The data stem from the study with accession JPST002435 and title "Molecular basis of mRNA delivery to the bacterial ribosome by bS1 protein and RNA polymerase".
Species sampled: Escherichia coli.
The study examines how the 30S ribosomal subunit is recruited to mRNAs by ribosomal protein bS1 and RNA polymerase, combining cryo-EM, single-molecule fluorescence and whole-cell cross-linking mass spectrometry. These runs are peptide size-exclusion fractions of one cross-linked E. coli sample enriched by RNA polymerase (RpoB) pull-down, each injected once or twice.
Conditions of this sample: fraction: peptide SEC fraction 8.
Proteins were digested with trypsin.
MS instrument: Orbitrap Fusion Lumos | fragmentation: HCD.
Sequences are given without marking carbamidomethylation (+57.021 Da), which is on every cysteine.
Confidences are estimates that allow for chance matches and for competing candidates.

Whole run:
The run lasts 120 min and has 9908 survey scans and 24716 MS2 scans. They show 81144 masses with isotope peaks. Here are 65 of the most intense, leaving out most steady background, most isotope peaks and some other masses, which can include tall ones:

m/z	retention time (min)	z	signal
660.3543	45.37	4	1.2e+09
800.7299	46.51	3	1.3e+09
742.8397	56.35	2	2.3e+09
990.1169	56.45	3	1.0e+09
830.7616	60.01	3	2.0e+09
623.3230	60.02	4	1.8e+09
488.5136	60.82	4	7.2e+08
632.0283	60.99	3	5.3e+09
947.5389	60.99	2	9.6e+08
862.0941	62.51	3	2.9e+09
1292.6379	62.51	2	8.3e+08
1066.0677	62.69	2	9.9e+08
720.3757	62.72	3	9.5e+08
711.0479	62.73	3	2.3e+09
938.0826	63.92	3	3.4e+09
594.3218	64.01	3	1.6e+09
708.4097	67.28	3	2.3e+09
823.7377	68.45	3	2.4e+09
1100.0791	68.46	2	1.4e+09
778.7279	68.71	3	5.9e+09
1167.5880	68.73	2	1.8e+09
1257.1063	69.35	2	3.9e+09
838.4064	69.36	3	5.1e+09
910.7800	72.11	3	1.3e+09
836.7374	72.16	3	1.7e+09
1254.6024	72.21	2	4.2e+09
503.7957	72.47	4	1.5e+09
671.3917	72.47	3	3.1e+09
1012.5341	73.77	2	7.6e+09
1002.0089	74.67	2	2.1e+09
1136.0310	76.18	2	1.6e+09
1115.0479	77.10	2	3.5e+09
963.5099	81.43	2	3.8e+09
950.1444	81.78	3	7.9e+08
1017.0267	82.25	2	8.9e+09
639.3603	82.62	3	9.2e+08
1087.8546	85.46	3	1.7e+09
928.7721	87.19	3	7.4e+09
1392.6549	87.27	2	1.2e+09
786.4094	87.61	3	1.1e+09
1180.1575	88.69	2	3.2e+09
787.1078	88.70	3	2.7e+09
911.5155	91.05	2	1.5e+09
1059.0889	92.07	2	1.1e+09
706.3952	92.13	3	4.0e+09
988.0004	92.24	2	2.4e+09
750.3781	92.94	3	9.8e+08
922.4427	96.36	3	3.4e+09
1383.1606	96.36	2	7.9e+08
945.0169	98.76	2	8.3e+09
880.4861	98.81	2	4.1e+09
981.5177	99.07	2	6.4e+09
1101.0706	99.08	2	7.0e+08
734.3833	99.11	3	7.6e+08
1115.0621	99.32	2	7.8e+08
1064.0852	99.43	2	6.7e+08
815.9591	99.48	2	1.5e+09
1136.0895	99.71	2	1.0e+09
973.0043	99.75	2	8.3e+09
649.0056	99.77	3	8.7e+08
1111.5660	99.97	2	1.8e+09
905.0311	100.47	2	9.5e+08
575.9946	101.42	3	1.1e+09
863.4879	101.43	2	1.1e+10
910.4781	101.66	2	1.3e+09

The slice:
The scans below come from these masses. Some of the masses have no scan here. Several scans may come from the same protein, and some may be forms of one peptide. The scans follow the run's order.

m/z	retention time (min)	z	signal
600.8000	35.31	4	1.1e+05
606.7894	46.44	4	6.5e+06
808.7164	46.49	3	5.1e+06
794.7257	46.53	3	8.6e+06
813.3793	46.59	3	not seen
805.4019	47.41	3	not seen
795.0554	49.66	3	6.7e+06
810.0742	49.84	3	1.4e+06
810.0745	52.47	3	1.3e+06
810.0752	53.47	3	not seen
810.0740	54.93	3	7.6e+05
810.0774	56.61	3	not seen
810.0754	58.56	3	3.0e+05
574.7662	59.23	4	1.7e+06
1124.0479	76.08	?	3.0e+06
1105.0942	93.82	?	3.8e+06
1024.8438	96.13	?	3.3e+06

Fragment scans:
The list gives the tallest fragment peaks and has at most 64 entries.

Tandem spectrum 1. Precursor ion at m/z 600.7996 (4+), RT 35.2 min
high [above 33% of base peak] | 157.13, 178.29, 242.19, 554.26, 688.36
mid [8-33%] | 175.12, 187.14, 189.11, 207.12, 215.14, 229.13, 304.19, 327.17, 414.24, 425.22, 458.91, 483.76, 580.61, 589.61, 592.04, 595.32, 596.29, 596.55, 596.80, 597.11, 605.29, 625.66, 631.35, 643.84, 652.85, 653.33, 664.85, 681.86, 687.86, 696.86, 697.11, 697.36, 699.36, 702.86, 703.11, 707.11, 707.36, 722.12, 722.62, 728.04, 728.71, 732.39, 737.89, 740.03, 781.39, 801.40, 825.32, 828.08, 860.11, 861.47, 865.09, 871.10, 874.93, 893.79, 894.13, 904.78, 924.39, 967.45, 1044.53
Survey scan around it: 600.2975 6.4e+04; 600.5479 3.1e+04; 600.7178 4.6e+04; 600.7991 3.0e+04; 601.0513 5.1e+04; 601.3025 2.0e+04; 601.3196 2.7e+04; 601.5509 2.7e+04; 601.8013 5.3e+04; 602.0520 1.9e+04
First choice: KATIVNAGSSDFLEGEQVEYSR
Confidence: 0.90
From: DNA-directed RNA polymerase subunit beta' (rpoC, P0A8T8)
Annotation: 175.12 y1 | 327.17 y5++ | 425.22 y3 | 554.26 y4 | 596.55 precursor-NH3++++ | 596.80 precursor-NH3++++ 13C | 605.29 y10++ | 643.84 b13-H2O++ | 652.85 b13++ | 653.33 y5 | 781.39 y6 | 801.40 b16-H2O++ | 967.45 y8 | 1044.53 b11

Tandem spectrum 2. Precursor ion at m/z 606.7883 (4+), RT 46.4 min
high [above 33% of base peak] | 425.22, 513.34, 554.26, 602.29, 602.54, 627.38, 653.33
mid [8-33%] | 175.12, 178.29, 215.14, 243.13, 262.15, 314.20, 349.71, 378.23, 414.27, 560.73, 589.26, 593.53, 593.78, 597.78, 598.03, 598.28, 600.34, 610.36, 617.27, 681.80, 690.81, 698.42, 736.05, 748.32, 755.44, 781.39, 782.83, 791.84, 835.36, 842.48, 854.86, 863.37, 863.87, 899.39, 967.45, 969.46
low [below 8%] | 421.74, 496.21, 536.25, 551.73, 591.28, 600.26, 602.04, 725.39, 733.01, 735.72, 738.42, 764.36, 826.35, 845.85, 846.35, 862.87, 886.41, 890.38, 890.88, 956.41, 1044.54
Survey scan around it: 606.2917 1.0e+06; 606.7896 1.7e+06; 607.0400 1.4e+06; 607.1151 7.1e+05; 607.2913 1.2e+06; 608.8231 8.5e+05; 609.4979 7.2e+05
Relative to scan 1, the neutral mass is about 23.95 Da heavier. Shared peaks include scan 1's b11, y1, y3, y4, y5, y6 and y8. Shifted by that mass, divided by the ion's charge: scan 1's y10++ to 617.27.
First choice: KATIVNAGSSDFLEGEQVEYSR and an aluminium ion in place of three protons (+23.958 Da), position not fixed by the fragments
Confidence: 0.90
From: DNA-directed RNA polymerase subunit beta' (rpoC, P0A8T8)
Annotation: 175.12 y1 | 215.14 internal TI | 262.15 y2 | 314.20 b6++ | 349.71 b7++ | 378.23 b8++ | 414.27 b4 | 421.74 b9++ | 425.22 y3 | 513.34 b5 | 536.25 y4-H2O | 551.73 y9-H2O++ | 554.26 y4 | 560.73 y9++ | 602.29 precursor-H2O++++ | 602.54 precursor-NH3++++ | 610.36 b6-NH3 | 617.27 y10++ | 627.38 b6 | 653.33 y5 | 681.80 y11-H2O++ | 690.81 y11++ | 698.42 b7 | 738.42 b8-NH3 | 748.32 y12++ | 755.44 b8 | 764.36 y6-NH3 | 781.39 y6 | 782.83 y13-H2O++ | 791.84 y13++ | 826.35 y14-H2O++ | 835.36 y14++ | 842.48 b9 | 854.86 y15-H2O++ | 863.87 y15++ | 886.41 b17++ | 890.38 y16-H2O++ | 890.88 y16-H2O++ 13C | 899.39 y16++ | 956.41 y17++ | 967.45 y8 | 1044.54 b11

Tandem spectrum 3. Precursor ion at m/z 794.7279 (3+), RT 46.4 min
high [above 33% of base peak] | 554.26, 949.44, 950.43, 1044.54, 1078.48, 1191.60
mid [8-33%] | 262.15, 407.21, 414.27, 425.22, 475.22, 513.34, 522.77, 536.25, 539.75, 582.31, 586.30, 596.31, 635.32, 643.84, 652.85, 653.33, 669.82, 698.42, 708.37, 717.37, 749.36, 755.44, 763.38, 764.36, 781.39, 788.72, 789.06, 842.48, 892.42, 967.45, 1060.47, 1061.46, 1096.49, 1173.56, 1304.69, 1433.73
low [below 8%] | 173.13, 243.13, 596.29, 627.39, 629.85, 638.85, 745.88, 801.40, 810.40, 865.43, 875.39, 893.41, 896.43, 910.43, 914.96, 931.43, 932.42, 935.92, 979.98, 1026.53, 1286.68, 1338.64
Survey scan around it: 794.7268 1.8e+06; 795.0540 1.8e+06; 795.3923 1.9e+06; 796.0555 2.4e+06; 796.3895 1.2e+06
First choice: not identified

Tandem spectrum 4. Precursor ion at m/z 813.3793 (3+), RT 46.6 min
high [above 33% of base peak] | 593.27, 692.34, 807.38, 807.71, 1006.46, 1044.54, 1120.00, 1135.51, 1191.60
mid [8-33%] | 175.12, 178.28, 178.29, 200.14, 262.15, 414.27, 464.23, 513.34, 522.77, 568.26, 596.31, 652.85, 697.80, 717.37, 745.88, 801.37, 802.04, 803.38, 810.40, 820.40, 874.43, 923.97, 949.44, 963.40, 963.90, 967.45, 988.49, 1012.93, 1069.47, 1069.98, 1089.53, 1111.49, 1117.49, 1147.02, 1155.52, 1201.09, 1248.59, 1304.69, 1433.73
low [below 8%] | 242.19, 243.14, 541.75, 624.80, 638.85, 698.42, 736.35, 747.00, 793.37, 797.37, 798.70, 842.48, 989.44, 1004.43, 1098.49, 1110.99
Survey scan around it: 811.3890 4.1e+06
Compared with scan 1, the neutral mass is about 37.95 Da heavier. The peaks in common include scan 1's b11, b13++ and y1.
First choice: KATIVNAGSSDFLEGEQVEYSR with a calcium ion in place of two protons (+37.947 Da) (unlocalised)
Confidence: 0.90
From: DNA-directed RNA polymerase subunit beta' (rpoC, P0A8T8)
Annotation: 175.12 y1 | 200.14 b2 | 243.14 internal LE | 262.15 y2 | 414.27 b4 | 513.34 b5 | 522.77 b11++ | 596.31 b12++ | 652.85 b13++ | 697.80 y11++ | 698.42 b7 | 717.37 b14++ | 745.88 b15++ | 747.00 y20+++ | 807.38 precursor-H2O+++ | 807.71 precursor-NH3+++ | 810.40 b16++ | 842.48 b9 | 874.43 b17++ | 923.97 b18++ | 963.40 y17++ | 963.90 y17++ 13C | 1012.93 y18++ | 1044.54 b11 | 1069.47 y19++ | 1069.98 y19++ 13C | 1110.99 y20-H2O++ | 1111.49 y20-NH3++ | 1120.00 y20++ | 1147.02 y21-NH3++ | 1155.52 y21++ | 1191.60 b12 | 1304.69 b13 | 1433.73 b14

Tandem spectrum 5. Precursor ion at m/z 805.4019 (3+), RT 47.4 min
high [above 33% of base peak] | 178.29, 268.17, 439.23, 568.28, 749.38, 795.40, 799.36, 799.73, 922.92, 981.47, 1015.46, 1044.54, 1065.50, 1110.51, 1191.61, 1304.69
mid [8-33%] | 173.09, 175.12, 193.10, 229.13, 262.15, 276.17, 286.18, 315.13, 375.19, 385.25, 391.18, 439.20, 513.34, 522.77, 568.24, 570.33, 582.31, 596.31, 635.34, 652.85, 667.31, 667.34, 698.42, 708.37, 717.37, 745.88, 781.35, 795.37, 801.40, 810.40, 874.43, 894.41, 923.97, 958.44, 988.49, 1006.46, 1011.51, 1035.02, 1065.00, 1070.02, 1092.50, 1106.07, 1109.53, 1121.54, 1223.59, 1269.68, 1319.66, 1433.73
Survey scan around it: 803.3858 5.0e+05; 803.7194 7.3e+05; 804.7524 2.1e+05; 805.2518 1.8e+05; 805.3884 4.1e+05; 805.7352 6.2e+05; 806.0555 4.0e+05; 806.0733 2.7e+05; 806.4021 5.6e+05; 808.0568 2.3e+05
Against scan 1, this peptide measures about 14.01 Da heavier. The peaks in common include scan 1's b11 and b13++. Moved by the same mass: that scan's y3 to 439.23, y4 to 568.28, y5 to 667.34, y6 to 795.40, y8 to 981.47.
First choice: KATIVNAGSSDFLEGEQVEYSR(me)
Confidence: 0.55
Next best: KATIVNAGSSDFLEGEQVE(me)YSR [0.30]; anything else [0.15]
From: DNA-directed RNA polymerase subunit beta' (rpoC, P0A8T8)
Annotation (first sequence): 173.09 internal AT | 268.17 internal ATI-H2O | 276.17 y2 | 286.18 internal ATI | 315.13 internal GEQ | 385.25 internal ATIV | 439.23 y3 | 513.34 b5 | 522.77 b11++ | 568.28 y4 | 596.31 b12++ | 652.85 b13++ | 667.34 y5 | 698.42 b7 | 708.37 b14-H2O++ | 717.37 b14++ | 745.88 b15++ | 795.40 y6 | 799.73 precursor-NH3+++ | 801.40 b16-H2O++ | 810.40 b16++ | 874.43 b17++ | 894.41 y16++ | 923.97 b18++ | 981.47 y8 | 988.49 b19++ | 1044.54 b11 | 1070.02 b20++ | 1092.50 y9-H2O | 1110.51 y9 | 1191.61 b12 | 1223.59 y10 | 1304.69 b13 | 1433.73 b14

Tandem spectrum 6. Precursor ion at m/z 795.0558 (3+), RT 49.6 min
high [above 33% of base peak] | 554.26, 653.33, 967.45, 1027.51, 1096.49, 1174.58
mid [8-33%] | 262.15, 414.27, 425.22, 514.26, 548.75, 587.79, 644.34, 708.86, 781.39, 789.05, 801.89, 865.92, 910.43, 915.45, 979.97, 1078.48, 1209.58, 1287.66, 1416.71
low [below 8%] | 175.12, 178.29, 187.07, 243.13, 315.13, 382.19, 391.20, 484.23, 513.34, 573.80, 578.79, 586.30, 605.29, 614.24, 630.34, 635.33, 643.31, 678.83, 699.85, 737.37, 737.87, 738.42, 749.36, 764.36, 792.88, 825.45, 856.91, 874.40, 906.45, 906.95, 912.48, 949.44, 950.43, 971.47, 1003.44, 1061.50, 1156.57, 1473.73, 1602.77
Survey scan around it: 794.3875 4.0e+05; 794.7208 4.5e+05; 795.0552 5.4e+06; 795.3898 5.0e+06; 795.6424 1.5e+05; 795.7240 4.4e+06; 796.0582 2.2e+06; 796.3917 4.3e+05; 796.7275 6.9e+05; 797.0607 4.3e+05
Relative to scan 1, this peptide measures about 17.02 Da lighter. The peaks in common include that scan's y1, y3, y4, y5, y6, y8 and y10++. Moved by the same mass, divided by the ion's charge: that scan's b11 to 1027.51, b13++ to 644.34.
First choice: KATIVN(-nh3)AGSSDFLEGEQVEYSR
Confidence: 0.70
Next best: anything else [0.30]
From: DNA-directed RNA polymerase subunit beta' (rpoC, P0A8T8), if the peptide is right
Annotation: 175.12 y1 | 187.07 internal EG | 243.13 internal LE | 262.15 y2 | 315.13 internal GEQ | 382.19 y6-H2O++ | 391.20 y6++ | 414.27 b4 | 425.22 y3 | 484.23 y8++ | 513.34 b5 | 514.26 b11++ | 548.75 y9++ | 554.26 y4 | 578.79 b12-H2O++ | 587.79 b12++ | 605.29 y10++ | 635.33 b13-H2O++ | 644.34 b13++ | 653.33 y5 | 678.83 y11++ | 699.85 b14-H2O++ | 708.86 b14++ | 737.37 b15++ | 737.87 b15++ 13C | 738.42 b8 | 764.36 y6-NH3 | 781.39 y6 | 789.05 precursor-H2O+++ | 792.88 b16-H2O++ | 801.89 b16++ | 825.45 b9 | 856.91 b17-H2O++ | 865.92 b17++ | 906.45 b18-H2O++ | 906.95 b18-H2O++ 13C | 910.43 y7 | 912.48 b10 | 915.45 b18++ | 949.44 y8-H2O | 950.43 y8-NH3 | 967.45 y8 | 971.47 b19-NH3++ | 979.97 b19++ | 1027.51 b11 | 1061.50 b20++ | 1078.48 y9-H2O | 1096.49 y9 | 1156.57 b12-H2O | 1174.58 b12 | 1209.58 y10 | 1287.66 b13 | 1416.71 b14 | 1473.73 b15 | 1602.77 b16

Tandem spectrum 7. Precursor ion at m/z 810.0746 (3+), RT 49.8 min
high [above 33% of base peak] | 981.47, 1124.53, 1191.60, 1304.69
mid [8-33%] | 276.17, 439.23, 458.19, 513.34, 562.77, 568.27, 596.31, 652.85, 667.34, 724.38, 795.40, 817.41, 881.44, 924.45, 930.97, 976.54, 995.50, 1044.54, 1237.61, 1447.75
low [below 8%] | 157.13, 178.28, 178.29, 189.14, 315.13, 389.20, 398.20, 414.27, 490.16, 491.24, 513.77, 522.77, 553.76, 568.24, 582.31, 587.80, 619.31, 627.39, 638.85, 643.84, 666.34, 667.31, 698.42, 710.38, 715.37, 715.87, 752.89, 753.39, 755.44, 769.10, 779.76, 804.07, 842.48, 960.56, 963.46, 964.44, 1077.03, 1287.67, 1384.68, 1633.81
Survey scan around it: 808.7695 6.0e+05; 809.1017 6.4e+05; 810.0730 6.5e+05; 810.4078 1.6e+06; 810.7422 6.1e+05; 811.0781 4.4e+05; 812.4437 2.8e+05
Compared with scan 1, this peptide measures about 28.03 Da heavier. The peaks in common include that scan's b11 and b13++. Shifted by that mass, divided by the ion's charge: scan 1's y10++ to 619.31.
First choice: KATIVNAGSSDFLE(me)GEQVEYSR(me)
Confidence: 0.90
From: DNA-directed RNA polymerase subunit beta' (rpoC, P0A8T8)
Annotation: 189.14 y1 | 276.17 y2 | 315.13 internal GEQ | 389.20 y6-H2O++ | 398.20 y6++ | 414.27 b4 | 439.23 y3 | 458.19 internal E(me)GEQ | 491.24 y8++ | 513.34 b5 | 513.77 b11-H2O++ | 522.77 b11++ | 553.76 y9-H2O++ | 562.77 y9++ | 568.27 y4 | 596.31 b12++ | 619.31 y10++ | 627.39 b6 | 643.84 b13-H2O++ | 652.85 b13++ | 667.34 y5 | 698.42 b7 | 715.37 b14-H2O++ | 715.87 b14-NH3++ | 724.38 b14++ | 752.89 b15++ | 753.39 b15++ 13C | 755.44 b8 | 795.40 y6 | 804.07 precursor-H2O+++ | 817.41 b16++ | 842.48 b9 | 881.44 b17++ | 924.45 y7 | 930.97 b18++ | 963.46 y8-H2O | 964.44 y8-NH3 | 981.47 y8 | 995.50 b19++ | 1044.54 b11 | 1077.03 b20++ | 1124.53 y9 | 1191.60 b12 | 1237.61 y10 | 1287.67 b13-NH3 | 1304.69 b13 | 1384.68 y11 | 1447.75 b14 | 1633.81 b16

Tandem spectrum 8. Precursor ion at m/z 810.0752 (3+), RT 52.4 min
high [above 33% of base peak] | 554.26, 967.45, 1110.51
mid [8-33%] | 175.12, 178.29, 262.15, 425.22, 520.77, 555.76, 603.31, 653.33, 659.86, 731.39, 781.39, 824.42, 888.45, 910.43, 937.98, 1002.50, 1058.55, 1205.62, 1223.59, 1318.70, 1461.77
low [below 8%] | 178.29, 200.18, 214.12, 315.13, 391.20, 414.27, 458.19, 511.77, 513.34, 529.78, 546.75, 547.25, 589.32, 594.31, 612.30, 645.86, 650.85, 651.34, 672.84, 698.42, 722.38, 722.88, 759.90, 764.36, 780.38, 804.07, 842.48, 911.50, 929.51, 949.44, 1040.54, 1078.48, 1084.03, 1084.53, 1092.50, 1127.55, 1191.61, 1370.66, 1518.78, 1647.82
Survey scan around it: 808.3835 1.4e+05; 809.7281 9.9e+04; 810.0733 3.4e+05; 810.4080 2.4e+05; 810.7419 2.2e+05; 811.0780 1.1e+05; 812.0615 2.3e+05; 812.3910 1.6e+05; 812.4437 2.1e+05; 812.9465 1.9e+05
First choice: not identified

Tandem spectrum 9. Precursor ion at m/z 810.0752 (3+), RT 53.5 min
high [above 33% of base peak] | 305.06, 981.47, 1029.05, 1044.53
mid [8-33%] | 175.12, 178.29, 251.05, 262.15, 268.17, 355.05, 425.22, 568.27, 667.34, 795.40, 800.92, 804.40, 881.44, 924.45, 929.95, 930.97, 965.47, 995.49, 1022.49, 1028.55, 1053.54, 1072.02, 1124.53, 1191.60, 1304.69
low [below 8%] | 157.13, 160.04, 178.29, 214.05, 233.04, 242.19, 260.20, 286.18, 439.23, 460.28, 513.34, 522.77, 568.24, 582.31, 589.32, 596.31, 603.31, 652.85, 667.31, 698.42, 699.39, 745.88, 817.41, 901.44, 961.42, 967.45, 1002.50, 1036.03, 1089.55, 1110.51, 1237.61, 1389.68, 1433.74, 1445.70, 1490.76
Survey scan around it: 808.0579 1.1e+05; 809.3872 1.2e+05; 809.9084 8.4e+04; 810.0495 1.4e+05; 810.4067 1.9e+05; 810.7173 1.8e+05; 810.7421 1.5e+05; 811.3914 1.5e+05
Same precursor as scan 7, but 4 min later. A modification may sit on another residue here, which would move the fragments between the two sites. The peaks in common include that scan's b16++, b17++, b18++, y4, y5, y6, y9 and y10.
First choice: KATIVNAGSSDFLEGE(me)QVE(me)YSR
Confidence: 0.50
Next best: KATIVNAGSSDFLE(me)GEQVE(me)YSR [0.40]
From: DNA-directed RNA polymerase subunit beta' (rpoC, P0A8T8)
Annotation (first sequence): 175.12 y1 | 262.15 y2 | 268.17 internal ATI-H2O | 286.18 internal ATI | 425.22 y3 | 513.34 b5 | 522.77 b11++ | 568.27 y4 | 596.31 b12++ | 652.85 b13++ | 667.34 y5 | 698.42 b7 | 745.88 b15++ | 795.40 y6 | 804.40 precursor-NH3+++ | 817.41 b16++ | 881.44 b17++ | 930.97 b18++ | 995.49 y8 | 1002.50 b19++ | 1044.53 b11 | 1124.53 y9 | 1191.60 b12 | 1237.61 y10 | 1304.69 b13 | 1433.74 b14 | 1490.76 b15

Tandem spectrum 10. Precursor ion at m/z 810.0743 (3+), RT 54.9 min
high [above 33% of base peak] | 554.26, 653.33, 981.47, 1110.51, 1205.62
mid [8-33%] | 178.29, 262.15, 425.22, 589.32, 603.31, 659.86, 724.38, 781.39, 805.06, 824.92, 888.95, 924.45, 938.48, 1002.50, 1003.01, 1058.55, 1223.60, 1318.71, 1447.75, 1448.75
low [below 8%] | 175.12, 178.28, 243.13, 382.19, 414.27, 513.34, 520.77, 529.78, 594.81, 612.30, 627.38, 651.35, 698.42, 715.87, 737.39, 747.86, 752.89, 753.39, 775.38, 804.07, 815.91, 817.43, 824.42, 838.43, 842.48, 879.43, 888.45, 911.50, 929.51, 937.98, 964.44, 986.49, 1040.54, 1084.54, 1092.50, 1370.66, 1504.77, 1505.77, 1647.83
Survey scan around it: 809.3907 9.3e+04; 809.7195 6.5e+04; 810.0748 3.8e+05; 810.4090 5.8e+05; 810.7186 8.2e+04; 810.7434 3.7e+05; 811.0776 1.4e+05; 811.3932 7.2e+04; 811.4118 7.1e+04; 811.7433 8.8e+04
First choice: none found

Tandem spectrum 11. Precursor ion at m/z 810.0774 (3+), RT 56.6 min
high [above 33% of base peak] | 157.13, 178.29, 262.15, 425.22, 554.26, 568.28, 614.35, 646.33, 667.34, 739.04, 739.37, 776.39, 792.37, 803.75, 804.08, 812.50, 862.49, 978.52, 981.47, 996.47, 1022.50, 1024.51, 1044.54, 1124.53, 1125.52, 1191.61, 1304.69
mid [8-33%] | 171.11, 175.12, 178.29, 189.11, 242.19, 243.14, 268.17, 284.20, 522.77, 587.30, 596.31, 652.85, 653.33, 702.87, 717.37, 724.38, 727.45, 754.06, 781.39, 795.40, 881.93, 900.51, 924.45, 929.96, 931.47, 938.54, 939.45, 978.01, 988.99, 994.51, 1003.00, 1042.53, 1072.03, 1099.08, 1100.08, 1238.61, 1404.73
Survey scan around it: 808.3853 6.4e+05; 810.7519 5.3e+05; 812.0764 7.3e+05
First choice: unknown

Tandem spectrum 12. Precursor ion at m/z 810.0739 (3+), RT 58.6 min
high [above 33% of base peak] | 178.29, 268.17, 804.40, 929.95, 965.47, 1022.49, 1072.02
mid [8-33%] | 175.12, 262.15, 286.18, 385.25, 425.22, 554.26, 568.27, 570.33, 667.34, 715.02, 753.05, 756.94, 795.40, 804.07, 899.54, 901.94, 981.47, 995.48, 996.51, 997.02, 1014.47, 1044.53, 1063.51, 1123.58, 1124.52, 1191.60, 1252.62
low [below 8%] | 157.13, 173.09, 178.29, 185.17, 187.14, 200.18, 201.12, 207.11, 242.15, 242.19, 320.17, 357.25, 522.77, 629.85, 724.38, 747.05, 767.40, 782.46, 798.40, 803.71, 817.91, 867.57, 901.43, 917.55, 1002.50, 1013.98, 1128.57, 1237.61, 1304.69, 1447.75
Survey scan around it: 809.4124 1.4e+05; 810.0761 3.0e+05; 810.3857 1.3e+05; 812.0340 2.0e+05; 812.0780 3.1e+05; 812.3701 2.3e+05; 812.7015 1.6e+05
First choice: not identified

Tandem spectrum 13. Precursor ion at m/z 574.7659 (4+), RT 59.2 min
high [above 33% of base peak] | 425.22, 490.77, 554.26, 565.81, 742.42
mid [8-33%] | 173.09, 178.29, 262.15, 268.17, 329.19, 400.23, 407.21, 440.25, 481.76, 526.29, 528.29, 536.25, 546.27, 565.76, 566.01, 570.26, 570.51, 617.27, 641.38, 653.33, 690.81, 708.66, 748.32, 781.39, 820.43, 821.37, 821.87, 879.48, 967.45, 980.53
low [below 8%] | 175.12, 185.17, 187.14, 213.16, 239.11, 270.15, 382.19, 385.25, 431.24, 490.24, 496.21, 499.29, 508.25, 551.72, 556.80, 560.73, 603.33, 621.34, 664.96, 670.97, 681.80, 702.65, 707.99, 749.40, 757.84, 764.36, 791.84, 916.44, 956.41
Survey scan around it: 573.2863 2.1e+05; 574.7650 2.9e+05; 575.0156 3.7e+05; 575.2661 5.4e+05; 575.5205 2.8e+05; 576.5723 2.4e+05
Compared with scan 2, this peptide measures about 128.09 Da lighter. Recurring here: that scan's y6, y8, y9++, y10++, y11++, y12++, y13++ and y17++. Shifted by that mass: scan 2's b5 to 385.25 (b4 here), b6 to 499.29 (b5 here), b11 to 916.44 (b10 here).
First choice: ATIVNAGSSDFLEGEQVEYSR + an aluminium ion in place of three protons (+23.958 Da) (site open)
Confidence: 0.90
From: DNA-directed RNA polymerase subunit beta' (rpoC, P0A8T8)
Annotation: 173.09 b2 | 175.12 y1 | 262.15 y2 | 268.17 b3-H2O | 382.19 y6-H2O++ | 385.25 b4 | 407.21 y3-H2O | 425.22 y3 | 499.29 b5 | 536.25 y4-H2O | 551.72 y9-H2O++ | 554.26 y4 | 560.73 y9++ | 570.26 precursor-H2O++++ | 570.51 precursor-NH3++++ | 617.27 y10++ | 653.33 y5 | 681.80 y11-H2O++ | 690.81 y11++ | 748.32 y12++ | 764.36 y6-NH3 | 781.39 y6 | 791.84 y13++ | 916.44 b10 | 956.41 y17++ | 967.45 y8

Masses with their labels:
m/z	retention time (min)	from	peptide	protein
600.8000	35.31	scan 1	KATIVNAGSSDFLEGEQVEYSR	rpoC
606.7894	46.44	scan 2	KATIVNAGSSDFLEGEQVEYSR and an aluminium ion in place of three protons (+23.958 Da), position not fixed by the fragments	rpoC
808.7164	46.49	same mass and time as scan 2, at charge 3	KATIVNAGSSDFLEGEQVEYSR, carrying an aluminium ion in place of three protons (+23.958 Da) at an undetermined site	rpoC
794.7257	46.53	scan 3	unknown	-
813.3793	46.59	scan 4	KATIVNAGSSDFLEGEQVEYSR and a calcium ion in place of two protons (+37.947 Da), position not fixed by the fragments	rpoC
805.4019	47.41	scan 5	KATIVNAGSSDFLEGEQVEYSR(me) (site uncertain)	rpoC
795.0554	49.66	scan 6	KATIVN(-nh3)AGSSDFLEGEQVEYSR (uncertain)	rpoC, if the peptide is right
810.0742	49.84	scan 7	KATIVNAGSSDFLE(me)GEQVEYSR(me)	rpoC
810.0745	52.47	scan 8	unknown	-
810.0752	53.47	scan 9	KATIVNAGSSDFLEGE(me)QVE(me)YSR (site uncertain)	rpoC
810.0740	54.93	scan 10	unknown	-
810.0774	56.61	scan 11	unknown	-
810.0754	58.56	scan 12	unknown	-
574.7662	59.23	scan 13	ATIVNAGSSDFLEGEQVEYSR + an aluminium ion in place of three protons (+23.958 Da) (site open)	rpoC
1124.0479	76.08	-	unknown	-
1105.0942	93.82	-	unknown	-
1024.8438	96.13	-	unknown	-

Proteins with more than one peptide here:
- Scans 1, 2, 4, 5, 7, 9 and 13: 2 peptides of DNA-directed RNA polymerase subunit beta' (rpoC, P0A8T8). These scans cover residues 1263-1284 of its 1407 residues. Scan 6 may belong here too.